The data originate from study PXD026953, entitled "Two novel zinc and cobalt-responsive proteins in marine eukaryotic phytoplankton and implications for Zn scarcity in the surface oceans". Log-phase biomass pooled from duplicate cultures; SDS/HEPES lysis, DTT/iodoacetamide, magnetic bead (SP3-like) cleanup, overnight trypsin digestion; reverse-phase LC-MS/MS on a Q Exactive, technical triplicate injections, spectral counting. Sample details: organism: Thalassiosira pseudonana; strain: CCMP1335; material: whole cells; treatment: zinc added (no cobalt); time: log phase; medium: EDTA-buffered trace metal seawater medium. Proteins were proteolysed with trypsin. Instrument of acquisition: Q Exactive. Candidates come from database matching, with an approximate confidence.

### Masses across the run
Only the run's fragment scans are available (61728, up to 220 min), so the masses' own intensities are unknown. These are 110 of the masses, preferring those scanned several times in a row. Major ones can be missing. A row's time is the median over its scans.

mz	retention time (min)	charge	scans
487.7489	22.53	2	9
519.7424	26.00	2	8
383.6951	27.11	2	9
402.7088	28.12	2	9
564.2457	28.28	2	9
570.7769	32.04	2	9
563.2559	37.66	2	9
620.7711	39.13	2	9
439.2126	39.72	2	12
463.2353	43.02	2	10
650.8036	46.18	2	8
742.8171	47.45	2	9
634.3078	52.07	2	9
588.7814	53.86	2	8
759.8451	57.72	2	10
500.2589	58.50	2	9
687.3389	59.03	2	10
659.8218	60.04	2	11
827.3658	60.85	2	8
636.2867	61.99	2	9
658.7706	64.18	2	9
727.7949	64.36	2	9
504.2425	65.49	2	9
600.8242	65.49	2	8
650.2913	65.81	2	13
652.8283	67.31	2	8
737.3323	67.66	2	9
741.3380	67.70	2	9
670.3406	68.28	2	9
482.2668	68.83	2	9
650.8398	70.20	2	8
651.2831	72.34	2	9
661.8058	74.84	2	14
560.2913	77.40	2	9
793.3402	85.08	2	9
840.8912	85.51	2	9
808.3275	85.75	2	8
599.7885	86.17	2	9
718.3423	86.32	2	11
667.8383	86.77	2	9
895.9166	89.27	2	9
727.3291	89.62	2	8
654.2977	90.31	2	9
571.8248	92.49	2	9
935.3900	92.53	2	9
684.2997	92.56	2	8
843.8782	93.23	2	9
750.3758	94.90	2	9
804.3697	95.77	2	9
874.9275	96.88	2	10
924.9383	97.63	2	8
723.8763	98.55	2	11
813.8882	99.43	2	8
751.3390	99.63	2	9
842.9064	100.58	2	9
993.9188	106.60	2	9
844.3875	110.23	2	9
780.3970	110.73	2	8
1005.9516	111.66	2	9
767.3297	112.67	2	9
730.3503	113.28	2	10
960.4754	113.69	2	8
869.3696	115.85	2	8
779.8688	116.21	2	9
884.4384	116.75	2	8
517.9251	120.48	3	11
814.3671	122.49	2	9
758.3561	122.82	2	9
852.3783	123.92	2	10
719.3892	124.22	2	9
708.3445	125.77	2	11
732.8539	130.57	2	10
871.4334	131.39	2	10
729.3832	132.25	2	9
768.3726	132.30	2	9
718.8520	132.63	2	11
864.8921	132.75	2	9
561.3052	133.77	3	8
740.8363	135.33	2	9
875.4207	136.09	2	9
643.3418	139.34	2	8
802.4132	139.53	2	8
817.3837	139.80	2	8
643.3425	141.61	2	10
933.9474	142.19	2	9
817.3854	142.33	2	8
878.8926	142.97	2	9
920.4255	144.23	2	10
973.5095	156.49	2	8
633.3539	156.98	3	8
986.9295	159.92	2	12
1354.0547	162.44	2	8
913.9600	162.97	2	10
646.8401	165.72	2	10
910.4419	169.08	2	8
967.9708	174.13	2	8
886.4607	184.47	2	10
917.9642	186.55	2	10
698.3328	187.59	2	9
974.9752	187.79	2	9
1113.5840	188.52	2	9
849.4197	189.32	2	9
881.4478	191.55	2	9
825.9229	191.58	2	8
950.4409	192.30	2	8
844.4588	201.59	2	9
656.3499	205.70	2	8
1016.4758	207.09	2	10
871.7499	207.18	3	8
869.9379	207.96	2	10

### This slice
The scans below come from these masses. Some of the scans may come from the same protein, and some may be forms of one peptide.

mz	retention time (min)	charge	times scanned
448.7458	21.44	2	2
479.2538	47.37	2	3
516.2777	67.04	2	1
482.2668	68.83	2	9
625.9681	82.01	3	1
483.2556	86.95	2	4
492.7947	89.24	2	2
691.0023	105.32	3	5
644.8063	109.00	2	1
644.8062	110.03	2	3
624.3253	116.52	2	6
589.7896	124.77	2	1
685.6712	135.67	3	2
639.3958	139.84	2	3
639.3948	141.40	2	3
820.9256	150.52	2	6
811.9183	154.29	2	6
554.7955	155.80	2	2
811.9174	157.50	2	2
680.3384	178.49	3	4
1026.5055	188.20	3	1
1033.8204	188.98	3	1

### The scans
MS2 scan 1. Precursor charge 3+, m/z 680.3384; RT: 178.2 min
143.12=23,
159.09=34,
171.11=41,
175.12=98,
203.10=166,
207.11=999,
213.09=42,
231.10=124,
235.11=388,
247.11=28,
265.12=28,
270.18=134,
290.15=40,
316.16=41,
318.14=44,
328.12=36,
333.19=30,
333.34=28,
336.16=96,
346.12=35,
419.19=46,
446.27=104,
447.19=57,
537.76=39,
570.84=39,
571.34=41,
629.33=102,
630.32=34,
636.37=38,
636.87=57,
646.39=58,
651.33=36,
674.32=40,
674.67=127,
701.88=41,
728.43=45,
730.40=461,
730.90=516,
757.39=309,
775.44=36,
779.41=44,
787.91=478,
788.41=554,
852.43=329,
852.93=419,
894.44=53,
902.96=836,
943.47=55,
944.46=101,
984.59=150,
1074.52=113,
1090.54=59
Peptide call: AYTEDGMMRPIQSLIGTR
Confidence in the match: near certain, 99%
From: Uncharacterized protein (THAPSDRAFT_24512, B8CAG8, Thalassiosira pseudonana)
Interpreted peaks:
143.12=23 (int. IG-CO),
159.09=34 (unknown),
171.11=41 (int. IG),
175.12=98 (y1),
203.10=166 (int. TE-CO),
207.11=999 (a2),
213.09=42 (int. TE-H2O),
231.10=124 (int. TE),
235.11=388 (b2),
247.11=28 (int. YT-H2O),
265.12=28 (int. YT),
270.18=134 (unknown),
290.15=40 (unknown),
316.16=41 (y3-NH3),
318.14=44 (b3-H2O),
328.12=36 (int. TED-H2O),
333.19=30 (y3),
333.34=28 (unknown),
336.16=96 (b3),
346.12=35 (int. TED),
419.19=46 (int. MMR),
446.27=104 (y4),
447.19=57 (b4-H2O),
537.76=39 (unknown),
570.84=39 (y10++),
571.34=41 (y10++ M+1),
629.33=102 (unknown),
630.32=34 (unknown),
636.37=38 (y11++),
636.87=57 (y11++ M+1),
646.39=58 (y6),
651.33=36 (unknown),
674.32=40 (unknown),
674.67=127 (precursor-NH3+++),
701.88=41 (y12++),
728.43=45 (unknown),
730.40=461 (y13++),
730.90=516 (y13++ M+1),
757.39=309 (unknown),
775.44=36 (unknown),
779.41=44 (unknown),
787.91=478 (y14++),
788.41=554 (y14++ M+1),
852.43=329 (y15++),
852.93=419 (y15++ M+1),
894.44=53 (y16-NH3++),
902.96=836 (y16++),
943.47=55 (unknown),
944.46=101 (unknown),
984.59=150 (y9),
1074.52=113 (unknown),
1090.54=59 (unknown)

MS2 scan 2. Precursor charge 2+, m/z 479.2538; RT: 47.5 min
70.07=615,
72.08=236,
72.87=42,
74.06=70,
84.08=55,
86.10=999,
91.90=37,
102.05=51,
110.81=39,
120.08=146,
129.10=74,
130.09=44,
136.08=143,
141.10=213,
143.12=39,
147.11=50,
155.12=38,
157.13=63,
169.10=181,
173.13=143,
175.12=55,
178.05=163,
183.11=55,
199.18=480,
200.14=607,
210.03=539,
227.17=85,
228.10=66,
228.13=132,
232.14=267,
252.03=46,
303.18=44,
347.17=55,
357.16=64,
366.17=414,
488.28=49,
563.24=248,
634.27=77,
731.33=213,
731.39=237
Peptide call: LIPATDDGR
Confidence in the match: near certain, 99%
From: 4-hydroxy-tetrahydrodipicolinate reductase (THAPSDRAFT_28544, B8C5E0, Thalassiosira pseudonana)
Interpreted peaks:
70.07=615 (Imm-P),
72.08=236 (unknown),
72.87=42 (unknown),
74.06=70 (Imm-T),
84.08=55 (unknown),
86.10=999 (Imm-L/I),
91.90=37 (unknown),
102.05=51 (unknown),
110.81=39 (unknown),
120.08=146 (unknown),
129.10=74 (unknown),
130.09=44 (unknown),
136.08=143 (unknown),
141.10=213 (int. PA-CO),
143.12=39 (unknown),
147.11=50 (unknown),
155.12=38 (unknown),
157.13=63 (unknown),
169.10=181 (int. PA),
173.13=143 (unknown),
175.12=55 (y1),
178.05=163 (unknown),
183.11=55 (unknown),
199.18=480 (a2),
200.14=607 (unknown),
210.03=539 (unknown),
227.17=85 (b2),
228.10=66 (unknown),
228.13=132 (unknown),
232.14=267 (y2),
252.03=46 (unknown),
303.18=44 (unknown),
347.17=55 (y3),
357.16=64 (y7-H2O++),
366.17=414 (y7++),
488.28=49 (unknown),
563.24=248 (y5),
634.27=77 (y6),
731.33=213 (y7),
731.39=237 (unknown)

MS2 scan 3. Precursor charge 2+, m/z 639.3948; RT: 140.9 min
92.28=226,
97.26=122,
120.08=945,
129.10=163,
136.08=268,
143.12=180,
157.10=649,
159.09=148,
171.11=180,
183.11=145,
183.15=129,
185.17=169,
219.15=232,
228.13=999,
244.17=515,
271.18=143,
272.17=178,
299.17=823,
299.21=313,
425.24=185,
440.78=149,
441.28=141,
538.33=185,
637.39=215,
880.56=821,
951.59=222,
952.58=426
Peptide call: VGAVAPIDVIVPK
Confidence in the match: very likely, 90%
From: 60S acidic ribosomal protein P0 (THAPSDRAFT_25812, B8CG46, Thalassiosira pseudonana)
Interpreted peaks:
92.28=226 (unknown),
97.26=122 (unknown),
120.08=945 (unknown),
129.10=163 (a2),
136.08=268 (unknown),
143.12=180 (unknown),
157.10=649 (b2),
159.09=148 (unknown),
171.11=180 (unknown),
183.11=145 (unknown),
183.15=129 (unknown),
185.17=169 (unknown),
219.15=232 (unknown),
228.13=999 (b3),
244.17=515 (y2),
271.18=143 (unknown),
272.17=178 (unknown),
299.17=823 (int. GAVA),
299.21=313 (unknown),
425.24=185 (int. PIDV),
440.78=149 (y8++),
441.28=141 (unknown),
538.33=185 (int. PIDVI),
637.39=215 (int. PIDVIV),
880.56=821 (y8),
951.59=222 (y9),
952.58=426 (unknown)

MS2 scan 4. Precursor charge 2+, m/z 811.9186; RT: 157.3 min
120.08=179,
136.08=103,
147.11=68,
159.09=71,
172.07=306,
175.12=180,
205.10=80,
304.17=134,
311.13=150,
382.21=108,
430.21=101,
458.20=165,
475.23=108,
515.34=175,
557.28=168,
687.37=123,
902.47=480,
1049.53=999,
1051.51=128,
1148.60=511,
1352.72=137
Peptide call: GNVGFVFTNGDLGAVR
Confidence in the match: near certain, 99%
From: 60S acidic ribosomal protein P0 (THAPSDRAFT_25812, B8CG46, Thalassiosira pseudonana)
Interpreted peaks:
120.08=179 (Imm-F),
136.08=103 (unknown),
147.11=68 (unknown),
159.09=71 (unknown),
172.07=306 (b2),
175.12=180 (y1),
205.10=80 (int. GF),
304.17=134 (int. VGF),
311.13=150 (b4-NH3),
382.21=108 (unknown),
430.21=101 (unknown),
458.20=165 (b5-NH3),
475.23=108 (b5),
515.34=175 (y5),
557.28=168 (b6-NH3),
687.37=123 (y7),
902.47=480 (y9),
1049.53=999 (y10),
1051.51=128 (unknown),
1148.60=511 (y11),
1352.72=137 (unknown)

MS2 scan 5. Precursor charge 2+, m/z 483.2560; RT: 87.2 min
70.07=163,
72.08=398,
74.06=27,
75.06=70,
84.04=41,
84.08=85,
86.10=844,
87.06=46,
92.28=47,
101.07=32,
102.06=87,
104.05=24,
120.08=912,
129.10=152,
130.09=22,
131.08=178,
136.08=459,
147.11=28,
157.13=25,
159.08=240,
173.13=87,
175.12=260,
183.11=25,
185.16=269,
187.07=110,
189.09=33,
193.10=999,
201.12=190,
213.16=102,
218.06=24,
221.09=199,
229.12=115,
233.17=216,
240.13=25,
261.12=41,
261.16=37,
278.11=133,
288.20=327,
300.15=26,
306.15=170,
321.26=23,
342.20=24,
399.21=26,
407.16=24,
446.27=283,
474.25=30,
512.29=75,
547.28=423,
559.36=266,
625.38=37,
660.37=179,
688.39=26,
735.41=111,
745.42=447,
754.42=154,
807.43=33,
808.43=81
Peptide call: GYGEISALR
Confidence in the match: near certain, 99%
From: Dihydrolipoamide acetyltransferase component of pyruvate dehydrogenase complex (LAT2, B8BUM6, Thalassiosira pseudonana)
Interpreted peaks:
70.07=163 (unknown),
72.08=398 (unknown),
74.06=27 (unknown),
75.06=70 (unknown),
84.04=41 (Imm-E-H2O),
84.08=85 (unknown),
86.10=844 (Imm-L/I),
87.06=46 (unknown),
92.28=47 (unknown),
101.07=32 (unknown),
102.06=87 (Imm-E),
104.05=24 (unknown),
120.08=912 (unknown),
129.10=152 (unknown),
130.09=22 (unknown),
131.08=178 (int. SA-CO),
136.08=459 (Imm-Y),
147.11=28 (unknown),
157.13=25 (unknown),
159.08=240 (int. SA),
173.13=87 (int. IS-CO),
175.12=260 (y1),
183.11=25 (int. IS-H2O),
185.16=269 (unknown),
187.07=110 (int. GE),
189.09=33 (unknown),
193.10=999 (a2),
201.12=190 (int. IS),
213.16=102 (unknown),
218.06=24 (unknown),
221.09=199 (b2),
229.12=115 (unknown),
233.17=216 (unknown),
240.13=25 (unknown),
261.12=41 (unknown),
261.16=37 (unknown),
278.11=133 (b3),
288.20=327 (y2),
300.15=26 (int. GEI),
306.15=170 (unknown),
321.26=23 (unknown),
342.20=24 (unknown),
399.21=26 (unknown),
407.16=24 (b4),
446.27=283 (y4),
474.25=30 (precursor-H2O++),
512.29=75 (unknown),
547.28=423 (unknown),
559.36=266 (y5),
625.38=37 (unknown),
660.37=179 (unknown),
688.39=26 (y6),
735.41=111 (unknown),
745.42=447 (y7),
754.42=154 (unknown),
807.43=33 (unknown),
808.43=81 (unknown)

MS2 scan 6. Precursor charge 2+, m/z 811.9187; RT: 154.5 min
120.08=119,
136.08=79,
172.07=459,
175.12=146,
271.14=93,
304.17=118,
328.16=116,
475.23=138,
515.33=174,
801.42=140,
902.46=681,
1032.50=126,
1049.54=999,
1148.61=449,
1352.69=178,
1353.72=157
The same precursor as scan 4, but 3 min earlier. The peaks in common include that scan's b2, b5, y1, y5, y9, y10 and y11.
Peptide call: GNVGFVFTNGDLGAVR
Confidence in the match: near certain, 99%
From: 60S acidic ribosomal protein P0 (THAPSDRAFT_25812, B8CG46, Thalassiosira pseudonana)
Interpreted peaks:
120.08=119 (Imm-F),
136.08=79 (unknown),
172.07=459 (b2),
175.12=146 (y1),
271.14=93 (b3),
304.17=118 (int. VGF),
328.16=116 (b4),
475.23=138 (b5),
515.33=174 (y5),
801.42=140 (y8),
902.46=681 (y9),
1032.50=126 (y10-NH3),
1049.54=999 (y10),
1148.61=449 (y11),
1352.69=178 (y13),
1353.72=157 (unknown)

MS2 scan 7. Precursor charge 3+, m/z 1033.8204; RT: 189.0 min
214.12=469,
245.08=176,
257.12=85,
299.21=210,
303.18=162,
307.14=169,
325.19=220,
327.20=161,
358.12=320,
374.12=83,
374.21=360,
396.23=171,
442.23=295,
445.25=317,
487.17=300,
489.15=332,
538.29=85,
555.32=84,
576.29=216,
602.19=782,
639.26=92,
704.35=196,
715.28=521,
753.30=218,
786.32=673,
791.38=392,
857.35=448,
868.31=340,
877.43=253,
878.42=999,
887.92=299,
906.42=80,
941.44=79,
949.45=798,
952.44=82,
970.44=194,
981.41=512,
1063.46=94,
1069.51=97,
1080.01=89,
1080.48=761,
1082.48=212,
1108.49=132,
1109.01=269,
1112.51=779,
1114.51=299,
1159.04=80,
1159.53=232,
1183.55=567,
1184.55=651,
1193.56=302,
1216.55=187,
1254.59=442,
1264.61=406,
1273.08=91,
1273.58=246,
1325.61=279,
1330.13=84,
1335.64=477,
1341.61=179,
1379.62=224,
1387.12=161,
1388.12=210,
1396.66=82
Peptide call: AAAIDINNTGPGDFPLNAAAAYASSQMAAQR plus a sodium ion in place of a proton (+21.982 Da), site not determined
Confidence in the match: very likely, 90%
From: Uncharacterized protein (THAPSDRAFT_24512, B8CAG8, Thalassiosira pseudonana)
Interpreted peaks:
214.12=469 (b3),
245.08=176 (unknown),
257.12=85 (int. NAA),
299.21=210 (a4),
303.18=162 (y2),
307.14=169 (unknown),
325.19=220 (int. PLN),
327.20=161 (b4),
358.12=320 (unknown),
374.12=83 (unknown),
374.21=360 (y3),
396.23=171 (int. PLNA),
442.23=295 (b5),
445.25=317 (y4),
487.17=300 (unknown),
489.15=332 (unknown),
538.29=85 (int. PLNAAA),
555.32=84 (b6),
576.29=216 (y5),
602.19=782 (unknown),
639.26=92 (unknown),
704.35=196 (y6),
715.28=521 (unknown),
753.30=218 (unknown),
786.32=673 (unknown),
791.38=392 (y7),
857.35=448 (unknown),
868.31=340 (unknown),
877.43=253 (unknown),
878.42=999 (y8),
887.92=299 (unknown),
906.42=80 (unknown),
941.44=79 (unknown),
949.45=798 (y9),
952.44=82 (unknown),
970.44=194 (unknown),
981.41=512 (unknown),
1063.46=94 (unknown),
1069.51=97 (unknown),
1080.01=89 (y21++),
1080.48=761 (unknown),
1082.48=212 (unknown),
1108.49=132 (unknown),
1109.01=269 (unknown),
1112.51=779 (y10),
1114.51=299 (unknown),
1159.04=80 (y23++),
1159.53=232 (unknown),
1183.55=567 (y11),
1184.55=651 (y11 M+1),
1193.56=302 (unknown),
1216.55=187 (unknown),
1254.59=442 (y12),
1264.61=406 (unknown),
1273.08=91 (y25++),
1273.58=246 (y25++ M+1),
1325.61=279 (y13),
1330.13=84 (unknown),
1335.64=477 (unknown),
1341.61=179 (unknown),
1379.62=224 (b14),
1387.12=161 (y27++),
1388.12=210 (unknown),
1396.66=82 (y14)

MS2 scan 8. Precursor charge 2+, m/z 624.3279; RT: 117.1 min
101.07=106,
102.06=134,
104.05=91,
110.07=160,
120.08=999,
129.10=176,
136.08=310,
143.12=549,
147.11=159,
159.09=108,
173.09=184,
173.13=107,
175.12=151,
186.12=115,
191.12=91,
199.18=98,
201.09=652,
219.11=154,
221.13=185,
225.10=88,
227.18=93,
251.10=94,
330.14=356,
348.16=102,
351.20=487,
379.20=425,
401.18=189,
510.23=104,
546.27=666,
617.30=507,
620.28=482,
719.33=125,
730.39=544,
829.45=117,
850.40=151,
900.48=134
Peptide call: EAFAVIAPNMGK
Confidence in the match: near certain, 99%
From: 4-hydroxy-tetrahydrodipicolinate reductase (THAPSDRAFT_28544, B8C5E0, Thalassiosira pseudonana)
Interpreted peaks:
101.07=106 (unknown),
102.06=134 (a1),
104.05=91 (Imm-M),
110.07=160 (unknown),
120.08=999 (Imm-F),
129.10=176 (y1-H2O),
136.08=310 (unknown),
143.12=549 (unknown),
147.11=159 (y1),
159.09=108 (unknown),
173.09=184 (a2),
173.13=107 (unknown),
175.12=151 (unknown),
186.12=115 (y2-H2O),
191.12=91 (int. AF-CO),
199.18=98 (unknown),
201.09=652 (b2),
219.11=154 (int. AF),
221.13=185 (unknown),
225.10=88 (unknown),
227.18=93 (unknown),
251.10=94 (unknown),
330.14=356 (b3-H2O),
348.16=102 (b3),
351.20=487 (unknown),
379.20=425 (unknown),
401.18=189 (b4-H2O),
510.23=104 (unknown),
546.27=666 (y5),
617.30=507 (y6),
620.28=482 (unknown),
719.33=125 (unknown),
730.39=544 (y7),
829.45=117 (y8),
850.40=151 (unknown),
900.48=134 (y9)

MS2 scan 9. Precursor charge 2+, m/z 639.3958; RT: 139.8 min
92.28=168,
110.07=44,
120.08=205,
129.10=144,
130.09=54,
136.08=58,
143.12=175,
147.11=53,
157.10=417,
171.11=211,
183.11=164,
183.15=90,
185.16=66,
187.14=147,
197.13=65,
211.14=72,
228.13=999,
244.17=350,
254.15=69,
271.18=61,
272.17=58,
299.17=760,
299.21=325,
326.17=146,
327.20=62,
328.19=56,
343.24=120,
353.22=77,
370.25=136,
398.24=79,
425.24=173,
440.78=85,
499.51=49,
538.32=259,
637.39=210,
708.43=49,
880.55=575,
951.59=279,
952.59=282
The same precursor as scan 3. Recurring here: scan 3's b2, b3, y2, y8, y8++ and y9.
Peptide call: VGAVAPIDVIVPK
Confidence in the match: near certain, 99%
From: 60S acidic ribosomal protein P0 (THAPSDRAFT_25812, B8CG46, Thalassiosira pseudonana)
Interpreted peaks:
92.28=168 (unknown),
110.07=44 (unknown),
120.08=205 (unknown),
129.10=144 (a2),
130.09=54 (y1-NH3),
136.08=58 (unknown),
143.12=175 (int. AV-CO),
147.11=53 (y1),
157.10=417 (b2),
171.11=211 (int. AV),
183.11=164 (unknown),
183.15=90 (int. PI-CO),
185.16=66 (unknown),
187.14=147 (unknown),
197.13=65 (int. VP),
211.14=72 (int. PI),
228.13=999 (b3),
244.17=350 (y2),
254.15=69 (unknown),
271.18=61 (unknown),
272.17=58 (unknown),
299.17=760 (int. GAVA),
299.21=325 (a4),
326.17=146 (int. PID),
327.20=62 (b4),
328.19=56 (unknown),
343.24=120 (y3),
353.22=77 (unknown),
370.25=136 (a5),
398.24=79 (b5),
425.24=173 (int. PIDV),
440.78=85 (y8++),
499.51=49 (unknown),
538.32=259 (int. PIDVI),
637.39=210 (int. PIDVIV),
708.43=49 (unknown),
880.55=575 (y8),
951.59=279 (y9),
952.59=282 (y9 M+1)

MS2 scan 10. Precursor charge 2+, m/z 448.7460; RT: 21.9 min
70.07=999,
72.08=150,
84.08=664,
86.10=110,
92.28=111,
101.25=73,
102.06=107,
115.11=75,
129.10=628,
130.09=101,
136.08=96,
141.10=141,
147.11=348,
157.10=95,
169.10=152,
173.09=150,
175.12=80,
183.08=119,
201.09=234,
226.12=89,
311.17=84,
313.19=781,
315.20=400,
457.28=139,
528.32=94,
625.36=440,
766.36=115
Peptide call: EAAPAAAPAK
Confidence in the match: near certain, 99%
From: Nitrate reductase (THAPSDRAFT_25299, B8CEC4, Thalassiosira pseudonana)
Interpreted peaks:
70.07=999 (Imm-P),
72.08=150 (unknown),
84.08=664 (Imm-K-NH3),
86.10=110 (unknown),
92.28=111 (unknown),
101.25=73 (unknown),
102.06=107 (a1),
115.11=75 (unknown),
129.10=628 (y1-H2O),
130.09=101 (y1-NH3),
136.08=96 (unknown),
141.10=141 (int. AP-CO),
147.11=348 (y1),
157.10=95 (unknown),
169.10=152 (int. AP),
173.09=150 (a2),
175.12=80 (unknown),
183.08=119 (b2-H2O),
201.09=234 (b2),
226.12=89 (unknown),
311.17=84 (int. AAPA),
313.19=781 (y7++),
315.20=400 (y3),
457.28=139 (y5),
528.32=94 (y6),
625.36=440 (y7),
766.36=115 (unknown)

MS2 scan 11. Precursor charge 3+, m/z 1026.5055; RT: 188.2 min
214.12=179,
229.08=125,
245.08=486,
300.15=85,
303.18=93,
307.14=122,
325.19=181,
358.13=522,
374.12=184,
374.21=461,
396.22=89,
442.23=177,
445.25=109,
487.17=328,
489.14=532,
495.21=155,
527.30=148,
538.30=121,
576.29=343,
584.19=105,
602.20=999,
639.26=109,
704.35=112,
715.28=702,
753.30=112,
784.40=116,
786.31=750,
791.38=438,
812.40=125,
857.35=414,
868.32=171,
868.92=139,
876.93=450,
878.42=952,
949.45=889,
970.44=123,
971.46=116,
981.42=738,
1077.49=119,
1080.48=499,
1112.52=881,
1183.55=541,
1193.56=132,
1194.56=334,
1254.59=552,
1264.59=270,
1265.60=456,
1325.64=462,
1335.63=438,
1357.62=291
Relative to scan 7, the neutral mass is about 21.94 Da lighter. Shared peaks include scan 7's y5, y6, y7, y8, y9, y10, y11 and y12.
Peptide call: AAAIDINNTGPGDFPLNAAAAYASSQMAAQR
Confidence in the match: very likely, 90%
From: Uncharacterized protein (THAPSDRAFT_24512, B8CAG8, Thalassiosira pseudonana)
Interpreted peaks:
214.12=179 (b3),
229.08=125 (unknown),
245.08=486 (unknown),
300.15=85 (int. AID),
303.18=93 (y2),
307.14=122 (unknown),
325.19=181 (int. PLN),
358.13=522 (unknown),
374.12=184 (unknown),
374.21=461 (y3),
396.22=89 (int. PLNA),
442.23=177 (b5),
445.25=109 (y4),
487.17=328 (unknown),
489.14=532 (unknown),
495.21=155 (unknown),
527.30=148 (unknown),
538.30=121 (int. PLNAAA),
576.29=343 (y5),
584.19=105 (unknown),
602.20=999 (unknown),
639.26=109 (unknown),
704.35=112 (y6),
715.28=702 (unknown),
753.30=112 (unknown),
784.40=116 (unknown),
786.31=750 (unknown),
791.38=438 (y7),
812.40=125 (y16++),
857.35=414 (unknown),
868.32=171 (unknown),
868.92=139 (unknown),
876.93=450 (unknown),
878.42=952 (y8),
949.45=889 (y9),
970.44=123 (unknown),
971.46=116 (unknown),
981.42=738 (unknown),
1077.49=119 (unknown),
1080.48=499 (unknown),
1112.52=881 (y10),
1183.55=541 (y11),
1193.56=132 (b13-NH3),
1194.56=334 (unknown),
1254.59=552 (y12),
1264.59=270 (unknown),
1265.60=456 (unknown),
1325.64=462 (y13),
1335.63=438 (unknown),
1357.62=291 (b14)

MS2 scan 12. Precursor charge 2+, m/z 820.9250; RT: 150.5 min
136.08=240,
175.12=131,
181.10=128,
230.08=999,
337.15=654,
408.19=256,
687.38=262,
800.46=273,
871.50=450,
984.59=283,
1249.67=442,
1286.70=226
Peptide call: EPQAC[Carbamidomethyl]ALALGVIENR
Confidence in the match: very likely, 90%
From: Dihydrolipoamide acetyltransferase component of pyruvate dehydrogenase complex (LAT2, B8BUM6, Thalassiosira pseudonana)
Interpreted peaks:
136.08=240 (unknown),
175.12=131 (y1),
181.10=128 (unknown),
230.08=999 (unknown),
337.15=654 (b3-H2O),
408.19=256 (b4-H2O),
687.38=262 (y6),
800.46=273 (y7),
871.50=450 (y8),
984.59=283 (y9),
1249.67=442 (unknown),
1286.70=226 (y12)

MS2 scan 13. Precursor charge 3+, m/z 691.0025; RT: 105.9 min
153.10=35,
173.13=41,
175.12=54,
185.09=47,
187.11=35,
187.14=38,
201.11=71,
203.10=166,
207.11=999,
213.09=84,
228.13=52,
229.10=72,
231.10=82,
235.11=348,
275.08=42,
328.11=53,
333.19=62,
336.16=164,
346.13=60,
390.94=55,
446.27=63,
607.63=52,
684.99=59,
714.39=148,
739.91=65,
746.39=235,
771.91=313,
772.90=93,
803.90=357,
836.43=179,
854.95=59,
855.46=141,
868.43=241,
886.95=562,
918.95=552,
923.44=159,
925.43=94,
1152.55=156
Compared with scan 1, this peptide measures about 31.99 Da heavier. Shared peaks include scan 1's b2, b3, y1, y3 and y4. Shifted by that mass, divided by the ion's charge: scan 1's y13++ to 746.39, y14++ to 803.90, y15++ to 868.43, y16++ to 918.95.
Peptide call: AYTEDGM[Oxidation]M[Oxidation]RPIQSLIGTR
Confidence in the match: very likely, 90%
From: Uncharacterized protein (THAPSDRAFT_24512, B8CAG8, Thalassiosira pseudonana)
Interpreted peaks:
153.10=35 (unknown),
173.13=41 (unknown),
175.12=54 (y1),
185.09=47 (unknown),
187.11=35 (unknown),
187.14=38 (unknown),
201.11=71 (unknown),
203.10=166 (int. TE-CO),
207.11=999 (a2),
213.09=84 (int. TE-H2O),
228.13=52 (unknown),
229.10=72 (unknown),
231.10=82 (int. TE),
235.11=348 (b2),
275.08=42 (unknown),
328.11=53 (int. TED-H2O),
333.19=62 (y3),
336.16=164 (b3),
346.13=60 (int. TED),
390.94=55 (unknown),
446.27=63 (y4),
607.63=52 (unknown),
684.99=59 (precursor-H2O+++),
714.39=148 (y13-CH4SO++),
739.91=65 (unknown),
746.39=235 (y13++),
771.91=313 (y14-CH4SO++),
772.90=93 (unknown),
803.90=357 (y14++),
836.43=179 (y15-CH4SO++),
854.95=59 (unknown),
855.46=141 (unknown),
868.43=241 (y15++),
886.95=562 (y16-CH4SO++),
918.95=552 (y16++),
923.44=159 (unknown),
925.43=94 (unknown),
1152.55=156 (unknown)

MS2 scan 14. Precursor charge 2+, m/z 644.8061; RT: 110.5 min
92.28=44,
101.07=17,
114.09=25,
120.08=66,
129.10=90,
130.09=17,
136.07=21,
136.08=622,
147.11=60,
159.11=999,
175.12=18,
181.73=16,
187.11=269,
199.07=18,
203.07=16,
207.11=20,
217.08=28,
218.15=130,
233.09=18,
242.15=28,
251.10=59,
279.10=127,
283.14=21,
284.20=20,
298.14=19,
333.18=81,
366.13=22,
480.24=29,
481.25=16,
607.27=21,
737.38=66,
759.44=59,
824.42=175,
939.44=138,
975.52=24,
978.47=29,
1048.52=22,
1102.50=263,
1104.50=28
Peptide call: SVYDSGSLFDAK
Confidence in the match: near certain, 99%
From: 60S acidic ribosomal protein P0 (THAPSDRAFT_25812, B8CG46, Thalassiosira pseudonana)
Interpreted peaks:
92.28=44 (unknown),
101.07=17 (unknown),
114.09=25 (unknown),
120.08=66 (Imm-F),
129.10=90 (y1-H2O),
130.09=17 (y1-NH3),
136.07=21 (unknown),
136.08=622 (Imm-Y),
147.11=60 (y1),
159.11=999 (a2),
175.12=18 (unknown),
181.73=16 (unknown),
187.11=269 (b2),
199.07=18 (unknown),
203.07=16 (int. DS),
207.11=20 (unknown),
217.08=28 (unknown),
218.15=130 (y2),
233.09=18 (unknown),
242.15=28 (unknown),
251.10=59 (int. YD-CO),
279.10=127 (int. YD),
283.14=21 (unknown),
284.20=20 (unknown),
298.14=19 (unknown),
333.18=81 (y3),
366.13=22 (int. YDS),
480.24=29 (y4),
481.25=16 (unknown),
607.27=21 (unknown),
737.38=66 (y7),
759.44=59 (unknown),
824.42=175 (y8),
939.44=138 (y9),
975.52=24 (unknown),
978.47=29 (unknown),
1048.52=22 (unknown),
1102.50=263 (y10),
1104.50=28 (unknown)

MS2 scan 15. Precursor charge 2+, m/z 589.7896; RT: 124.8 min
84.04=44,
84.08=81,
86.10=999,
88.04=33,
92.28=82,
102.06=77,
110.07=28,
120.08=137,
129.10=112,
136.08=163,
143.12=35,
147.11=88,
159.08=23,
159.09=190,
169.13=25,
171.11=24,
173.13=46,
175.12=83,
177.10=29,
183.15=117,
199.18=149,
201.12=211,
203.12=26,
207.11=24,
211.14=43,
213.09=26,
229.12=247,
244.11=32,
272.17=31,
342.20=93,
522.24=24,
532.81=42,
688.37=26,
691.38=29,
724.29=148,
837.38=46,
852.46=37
Peptide call: DLLLSDMESR
Confidence in the match: likely, 80%
From: 4-hydroxy-tetrahydrodipicolinate reductase (THAPSDRAFT_28544, B8C5E0, Thalassiosira pseudonana), if the peptide is right
Interpreted peaks:
84.04=44 (Imm-E-H2O),
84.08=81 (unknown),
86.10=999 (Imm-L/I),
88.04=33 (a1),
92.28=82 (unknown),
102.06=77 (Imm-E),
110.07=28 (unknown),
120.08=137 (unknown),
129.10=112 (unknown),
136.08=163 (unknown),
143.12=35 (unknown),
147.11=88 (unknown),
159.08=23 (unknown),
159.09=190 (unknown),
169.13=25 (unknown),
171.11=24 (unknown),
173.13=46 (unknown),
175.12=83 (y1),
177.10=29 (unknown),
183.15=117 (unknown),
199.18=149 (unknown),
201.12=211 (a2),
203.12=26 (unknown),
207.11=24 (unknown),
211.14=43 (unknown),
213.09=26 (unknown),
229.12=247 (b2),
244.11=32 (unknown),
272.17=31 (unknown),
342.20=93 (b3),
522.24=24 (y4),
532.81=42 (unknown),
688.37=26 (unknown),
691.38=29 (unknown),
724.29=148 (y6),
837.38=46 (y7),
852.46=37 (unknown)

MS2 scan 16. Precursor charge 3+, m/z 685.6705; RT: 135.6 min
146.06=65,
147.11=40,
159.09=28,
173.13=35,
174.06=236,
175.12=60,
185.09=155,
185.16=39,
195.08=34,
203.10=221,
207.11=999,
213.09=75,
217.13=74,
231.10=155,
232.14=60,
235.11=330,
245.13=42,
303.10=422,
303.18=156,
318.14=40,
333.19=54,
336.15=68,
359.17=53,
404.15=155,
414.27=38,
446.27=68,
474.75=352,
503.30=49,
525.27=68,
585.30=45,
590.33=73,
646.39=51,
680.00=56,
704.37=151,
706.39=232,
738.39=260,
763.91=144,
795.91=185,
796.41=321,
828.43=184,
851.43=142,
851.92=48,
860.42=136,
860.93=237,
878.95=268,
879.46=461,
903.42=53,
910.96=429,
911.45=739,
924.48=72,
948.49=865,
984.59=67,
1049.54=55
Compared with scan 13, this peptide measures about 16.00 Da lighter. The peaks in common include scan 13's b2, b3, y1, y3 and y4. Shifted by that mass, divided by the ion's charge: scan 13's y13++ to 738.39, y14++ to 795.91, y15++ to 860.42, y16++ to 910.96.
Peptide call: AYTEDGM[Oxidation]MRPIQSLIGTR
Confidence in the match: toss-up, 50%
Not ruled out: AYTEDGMM[Oxidation]RPIQSLIGTR, toss-up, 45%
The peaks do not settle the modification site.
From: Uncharacterized protein (THAPSDRAFT_24512, B8CAG8, Thalassiosira pseudonana)
Interpreted peaks for the leading candidate:
146.06=65 (unknown),
147.11=40 (unknown),
159.09=28 (unknown),
173.13=35 (unknown),
174.06=236 (unknown),
175.12=60 (y1),
185.09=155 (unknown),
185.16=39 (unknown),
195.08=34 (unknown),
203.10=221 (unknown),
207.11=999 (a2),
213.09=75 (unknown),
217.13=74 (unknown),
231.10=155 (unknown),
232.14=60 (unknown),
235.11=330 (b2),
245.13=42 (unknown),
303.10=422 (unknown),
303.18=156 (unknown),
318.14=40 (b3-H2O),
333.19=54 (y3),
336.15=68 (b3),
359.17=53 (unknown),
404.15=155 (unknown),
414.27=38 (unknown),
446.27=68 (y4),
474.75=352 (unknown),
503.30=49 (unknown),
525.27=68 (unknown),
585.30=45 (unknown),
590.33=73 (unknown),
646.39=51 (y6),
680.00=56 (precursor-NH3+++),
704.37=151 (unknown),
706.39=232 (y13-CH4SO++),
738.39=260 (y13++),
763.91=144 (y14-CH4SO++),
795.91=185 (y14++),
796.41=321 (y14++ M+1),
828.43=184 (y15-CH4SO++),
851.43=142 (y15-H2O++),
851.92=48 (y15-NH3++),
860.42=136 (y15++),
860.93=237 (y15++ M+1),
878.95=268 (y16-CH4SO++),
879.46=461 (y16-CH4SO++ M+1),
903.42=53 (unknown),
910.96=429 (y16++),
911.45=739 (y16++ M+1),
924.48=72 (unknown),
948.49=865 (unknown),
984.59=67 (y9),
1049.54=55 (unknown)

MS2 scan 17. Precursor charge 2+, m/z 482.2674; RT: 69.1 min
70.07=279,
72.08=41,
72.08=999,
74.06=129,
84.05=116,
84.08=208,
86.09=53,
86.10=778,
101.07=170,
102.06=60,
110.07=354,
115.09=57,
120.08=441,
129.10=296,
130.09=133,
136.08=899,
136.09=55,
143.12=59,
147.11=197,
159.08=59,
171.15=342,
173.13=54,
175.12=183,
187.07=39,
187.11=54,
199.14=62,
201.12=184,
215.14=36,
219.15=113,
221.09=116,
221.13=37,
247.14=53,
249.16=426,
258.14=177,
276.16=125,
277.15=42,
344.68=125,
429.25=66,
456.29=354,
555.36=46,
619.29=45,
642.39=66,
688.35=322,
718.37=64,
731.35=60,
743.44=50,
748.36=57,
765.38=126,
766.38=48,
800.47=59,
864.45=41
Peptide call: YGTSVPLAR
Confidence in the match: near certain, 99%
From: Nitrate reductase (THAPSDRAFT_25299, B8CEC4, Thalassiosira pseudonana)
Interpreted peaks:
70.07=279 (Imm-P),
72.08=41 (unknown),
72.08=999 (Imm-V),
74.06=129 (Imm-T),
84.05=116 (unknown),
84.08=208 (unknown),
86.09=53 (unknown),
86.10=778 (Imm-L/I),
101.07=170 (unknown),
102.06=60 (unknown),
110.07=354 (unknown),
115.09=57 (unknown),
120.08=441 (unknown),
129.10=296 (unknown),
130.09=133 (unknown),
136.08=899 (Imm-Y),
136.09=55 (unknown),
143.12=59 (unknown),
147.11=197 (unknown),
159.08=59 (int. GT),
171.15=342 (unknown),
173.13=54 (unknown),
175.12=183 (y1),
187.07=39 (unknown),
187.11=54 (int. SV),
199.14=62 (unknown),
201.12=184 (unknown),
215.14=36 (unknown),
219.15=113 (unknown),
221.09=116 (b2),
221.13=37 (unknown),
247.14=53 (unknown),
249.16=426 (unknown),
258.14=177 (unknown),
276.16=125 (unknown),
277.15=42 (unknown),
344.68=125 (unknown),
429.25=66 (unknown),
456.29=354 (y4),
555.36=46 (y5),
619.29=45 (unknown),
642.39=66 (y6),
688.35=322 (unknown),
718.37=64 (b7),
731.35=60 (unknown),
743.44=50 (y7),
748.36=57 (unknown),
765.38=126 (unknown),
766.38=48 (unknown),
800.47=59 (y8),
864.45=41 (unknown)

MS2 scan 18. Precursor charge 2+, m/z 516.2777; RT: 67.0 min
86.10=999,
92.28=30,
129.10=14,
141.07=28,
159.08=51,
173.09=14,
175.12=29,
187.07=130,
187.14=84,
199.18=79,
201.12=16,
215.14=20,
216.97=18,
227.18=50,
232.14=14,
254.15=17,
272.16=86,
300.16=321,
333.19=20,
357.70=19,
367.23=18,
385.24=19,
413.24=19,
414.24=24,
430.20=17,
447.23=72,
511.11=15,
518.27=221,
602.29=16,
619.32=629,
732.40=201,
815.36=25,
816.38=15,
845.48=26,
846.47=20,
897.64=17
Peptide call: ADLLTANTGR
Confidence in the match: near certain, 99%
From: Uncharacterized protein (THAPSDRAFT_24512, B8CAG8, Thalassiosira pseudonana)
Interpreted peaks:
86.10=999 (Imm-L/I),
92.28=30 (unknown),
129.10=14 (unknown),
141.07=28 (unknown),
159.08=51 (a2),
173.09=14 (int. TA),
175.12=29 (y1),
187.07=130 (b2),
187.14=84 (int. LT-CO),
199.18=79 (int. LL-CO),
201.12=16 (unknown),
215.14=20 (int. LT),
216.97=18 (unknown),
227.18=50 (int. LL),
232.14=14 (y2),
254.15=17 (unknown),
272.16=86 (a3),
300.16=321 (b3),
333.19=20 (y3),
357.70=19 (y7-H2O++),
367.23=18 (unknown),
385.24=19 (a4),
413.24=19 (b4),
414.24=24 (y8-H2O++),
430.20=17 (y4-NH3),
447.23=72 (y4),
511.11=15 (unknown),
518.27=221 (y5),
602.29=16 (y6-NH3),
619.32=629 (y6),
732.40=201 (y7),
815.36=25 (unknown),
816.38=15 (unknown),
845.48=26 (y8),
846.47=20 (unknown),
897.64=17 (unknown)

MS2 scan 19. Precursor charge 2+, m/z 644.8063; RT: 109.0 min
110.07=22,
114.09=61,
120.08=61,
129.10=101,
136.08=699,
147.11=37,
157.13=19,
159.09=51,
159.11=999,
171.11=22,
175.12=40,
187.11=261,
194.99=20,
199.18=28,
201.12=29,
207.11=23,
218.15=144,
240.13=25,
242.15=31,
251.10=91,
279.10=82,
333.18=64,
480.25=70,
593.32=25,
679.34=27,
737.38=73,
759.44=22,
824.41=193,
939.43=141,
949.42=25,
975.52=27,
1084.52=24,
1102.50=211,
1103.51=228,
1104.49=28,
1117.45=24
The same precursor as scan 14, but 2 min earlier. Recurring here: scan 14's y1, y2, y3, y4, y7, y8, y9 and y10.
Peptide call: SVYDSGSLFDAK
Confidence in the match: near certain, 99%
From: 60S acidic ribosomal protein P0 (THAPSDRAFT_25812, B8CG46, Thalassiosira pseudonana)
Interpreted peaks:
110.07=22 (unknown),
114.09=61 (unknown),
120.08=61 (Imm-F),
129.10=101 (y1-H2O),
136.08=699 (Imm-Y),
147.11=37 (y1),
157.13=19 (unknown),
159.09=51 (unknown),
159.11=999 (a2),
171.11=22 (unknown),
175.12=40 (unknown),
187.11=261 (b2),
194.99=20 (unknown),
199.18=28 (unknown),
201.12=29 (y2-NH3),
207.11=23 (unknown),
218.15=144 (y2),
240.13=25 (unknown),
242.15=31 (unknown),
251.10=91 (int. YD-CO),
279.10=82 (int. YD),
333.18=64 (y3),
480.25=70 (y4),
593.32=25 (y5),
679.34=27 (unknown),
737.38=73 (y7),
759.44=22 (unknown),
824.41=193 (y8),
939.43=141 (y9),
949.42=25 (unknown),
975.52=27 (unknown),
1084.52=24 (unknown),
1102.50=211 (y10),
1103.51=228 (y10 M+1),
1104.49=28 (unknown),
1117.45=24 (unknown)

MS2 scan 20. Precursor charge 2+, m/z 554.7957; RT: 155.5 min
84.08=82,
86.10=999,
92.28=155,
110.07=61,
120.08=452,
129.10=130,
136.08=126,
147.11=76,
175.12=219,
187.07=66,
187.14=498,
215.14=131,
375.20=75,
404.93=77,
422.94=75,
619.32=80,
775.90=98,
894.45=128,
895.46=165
Peptide call: TLFQLMAER
Confidence in the match: very likely, 95%
From: UDP-N-acetylglucosamine diphosphorylase (THAPSDRAFT_36631, B8LBN3, Thalassiosira pseudonana)
Interpreted peaks:
84.08=82 (unknown),
86.10=999 (Imm-L/I),
92.28=155 (unknown),
110.07=61 (unknown),
120.08=452 (Imm-F),
129.10=130 (unknown),
136.08=126 (unknown),
147.11=76 (unknown),
175.12=219 (y1),
187.07=66 (unknown),
187.14=498 (a2),
215.14=131 (b2),
375.20=75 (y3),
404.93=77 (unknown),
422.94=75 (unknown),
619.32=80 (y5),
775.90=98 (unknown),
894.45=128 (y7),
895.46=165 (unknown)

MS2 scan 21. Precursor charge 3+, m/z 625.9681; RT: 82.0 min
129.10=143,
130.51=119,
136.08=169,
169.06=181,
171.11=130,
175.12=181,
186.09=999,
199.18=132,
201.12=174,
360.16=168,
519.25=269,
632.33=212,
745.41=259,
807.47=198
Peptide call: GQIEM[Oxidation]TTDTHLISAGER via the M+1 peak
Confidence in the match: very likely, 85%
Not ruled out: GQIEMTTDTH[Oxidation]LISAGER via the M+1 peak, long shot, 5%
The peaks do not settle the modification site.
From: 60S acidic ribosomal protein P0 (THAPSDRAFT_25812, B8CG46, Thalassiosira pseudonana)
Interpreted peaks for the leading candidate:
129.10=143 (unknown),
130.51=119 (unknown),
136.08=169 (unknown),
169.06=181 (b2-NH3),
171.11=130 (unknown),
175.12=181 (y1),
186.09=999 (b2),
199.18=132 (unknown),
201.12=174 (int. IS),
360.16=168 (unknown),
519.25=269 (y5),
632.33=212 (y6),
745.41=259 (y7),
807.47=198 (unknown)

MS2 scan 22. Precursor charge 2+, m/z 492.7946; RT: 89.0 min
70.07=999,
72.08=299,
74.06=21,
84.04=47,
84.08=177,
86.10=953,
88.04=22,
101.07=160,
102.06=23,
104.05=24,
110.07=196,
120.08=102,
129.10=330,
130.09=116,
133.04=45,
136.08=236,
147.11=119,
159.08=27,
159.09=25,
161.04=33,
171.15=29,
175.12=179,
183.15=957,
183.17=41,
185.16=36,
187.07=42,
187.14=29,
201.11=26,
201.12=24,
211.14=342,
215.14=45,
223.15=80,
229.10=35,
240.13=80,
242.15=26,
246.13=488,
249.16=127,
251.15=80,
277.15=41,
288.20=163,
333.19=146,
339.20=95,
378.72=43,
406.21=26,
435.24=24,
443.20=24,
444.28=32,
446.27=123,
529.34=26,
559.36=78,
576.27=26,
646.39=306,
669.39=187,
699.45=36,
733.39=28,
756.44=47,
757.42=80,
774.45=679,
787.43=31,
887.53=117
Against scan 1, the neutral mass is about 1054.42 Da lighter. Recurring here: scan 1's y1, y3, y4 and y6.
Peptide call: PIQSLIGTR
Confidence in the match: near certain, 99%
From: Uncharacterized protein (THAPSDRAFT_24512, B8CAG8, Thalassiosira pseudonana)
Interpreted peaks:
70.07=999 (Imm-P),
72.08=299 (unknown),
74.06=21 (Imm-T),
84.04=47 (Imm-Q-NH3),
84.08=177 (unknown),
86.10=953 (Imm-L/I),
88.04=22 (unknown),
101.07=160 (Imm-Q),
102.06=23 (unknown),
104.05=24 (unknown),
110.07=196 (unknown),
120.08=102 (unknown),
129.10=330 (unknown),
130.09=116 (unknown),
133.04=45 (unknown),
136.08=236 (unknown),
147.11=119 (unknown),
159.08=27 (int. GT),
159.09=25 (unknown),
161.04=33 (unknown),
171.15=29 (unknown),
175.12=179 (y1),
183.15=957 (a2),
183.17=41 (unknown),
185.16=36 (unknown),
187.07=42 (unknown),
187.14=29 (unknown),
201.11=26 (unknown),
201.12=24 (int. SL),
211.14=342 (b2),
215.14=45 (unknown),
223.15=80 (unknown),
229.10=35 (unknown),
240.13=80 (unknown),
242.15=26 (int. IQ),
246.13=488 (unknown),
249.16=127 (unknown),
251.15=80 (unknown),
277.15=41 (unknown),
288.20=163 (unknown),
333.19=146 (y3),
339.20=95 (b3),
378.72=43 (y7-H2O++),
406.21=26 (unknown),
435.24=24 (unknown),
443.20=24 (unknown),
444.28=32 (unknown),
446.27=123 (y4),
529.34=26 (unknown),
559.36=78 (y5),
576.27=26 (unknown),
646.39=306 (y6),
669.39=187 (unknown),
699.45=36 (unknown),
733.39=28 (unknown),
756.44=47 (y7-H2O),
757.42=80 (y7-NH3),
774.45=679 (y7),
787.43=31 (unknown),
887.53=117 (y8)

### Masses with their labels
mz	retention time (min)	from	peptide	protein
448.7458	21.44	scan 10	EAAPAAAPAK	Nitrate reductase (B8CEC4)
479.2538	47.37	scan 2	LIPATDDGR	4-hydroxy-tetrahydrodipicolinate reductase (B8C5E0)
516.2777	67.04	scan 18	ADLLTANTGR	Uncharacterized protein (B8CAG8)
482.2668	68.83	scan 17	YGTSVPLAR	Nitrate reductase (B8CEC4)
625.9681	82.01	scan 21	GQIEM[Oxidation]TTDTHLISAGER via the M+1 peak (site uncertain)	60S acidic ribosomal protein P0 (B8CG46)
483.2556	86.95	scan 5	GYGEISALR	LAT2
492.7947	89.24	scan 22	PIQSLIGTR	Uncharacterized protein (B8CAG8)
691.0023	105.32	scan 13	AYTEDGM[Oxidation]M[Oxidation]RPIQSLIGTR	Uncharacterized protein (B8CAG8)
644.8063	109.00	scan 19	SVYDSGSLFDAK	60S acidic ribosomal protein P0 (B8CG46)
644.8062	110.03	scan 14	SVYDSGSLFDAK	60S acidic ribosomal protein P0 (B8CG46)
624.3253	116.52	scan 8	EAFAVIAPNMGK	4-hydroxy-tetrahydrodipicolinate reductase (B8C5E0)
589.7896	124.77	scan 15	DLLLSDMESR (uncertain)	4-hydroxy-tetrahydrodipicolinate reductase (B8C5E0), if the peptide is right
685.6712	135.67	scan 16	AYTEDGM[Oxidation]MRPIQSLIGTR (site uncertain)	Uncharacterized protein (B8CAG8)
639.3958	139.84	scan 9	VGAVAPIDVIVPK	60S acidic ribosomal protein P0 (B8CG46)
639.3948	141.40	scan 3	VGAVAPIDVIVPK	60S acidic ribosomal protein P0 (B8CG46)
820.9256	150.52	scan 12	EPQAC[Carbamidomethyl]ALALGVIENR	LAT2
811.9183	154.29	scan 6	GNVGFVFTNGDLGAVR	60S acidic ribosomal protein P0 (B8CG46)
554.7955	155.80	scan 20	TLFQLMAER	UDP-N-acetylglucosamine diphosphorylase (B8LBN3)
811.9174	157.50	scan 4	GNVGFVFTNGDLGAVR	60S acidic ribosomal protein P0 (B8CG46)
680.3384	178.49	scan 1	AYTEDGMMRPIQSLIGTR	Uncharacterized protein (B8CAG8)
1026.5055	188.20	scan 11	AAAIDINNTGPGDFPLNAAAAYASSQMAAQR	Uncharacterized protein (B8CAG8)
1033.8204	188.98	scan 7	AAAIDINNTGPGDFPLNAAAAYASSQMAAQR + a sodium ion in place of a proton (+21.982 Da) (site open)	Uncharacterized protein (B8CAG8)

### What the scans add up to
- Scans 1, 7, 11, 13, 16, 18 and 22: 4 peptides of Uncharacterized protein (THAPSDRAFT_24512, B8CAG8, Thalassiosira pseudonana). These scans cover residues 97-114 and 117-157 of its 248 residues.
- Scans 2 and 8: 2 peptides of 4-hydroxy-tetrahydrodipicolinate reductase (THAPSDRAFT_28544, B8C5E0, Thalassiosira pseudonana). These scans cover residues 68-76 and 140-151 of its 300 residues. Scan 15 may belong here too.
- Scans 3, 4, 6, 9, 14, 19 and 21: 4 peptides of 60S acidic ribosomal protein P0 (THAPSDRAFT_25812, B8CG46, Thalassiosira pseudonana). These scans cover residues 84-99, 113-125, 150-166 and 191-202 of its 323 residues.
- Scans 5 and 12: 2 peptides of Dihydrolipoamide acetyltransferase component of pyruvate dehydrogenase complex (LAT2, B8BUM6, Thalassiosira pseudonana). These scans cover residues 203-211 and 440-454 of its 508 residues.
- Scans 10 and 17: 2 peptides of Nitrate reductase (THAPSDRAFT_25299, B8CEC4, Thalassiosira pseudonana). These scans cover residues 265-273 and 538-547 of its 908 residues.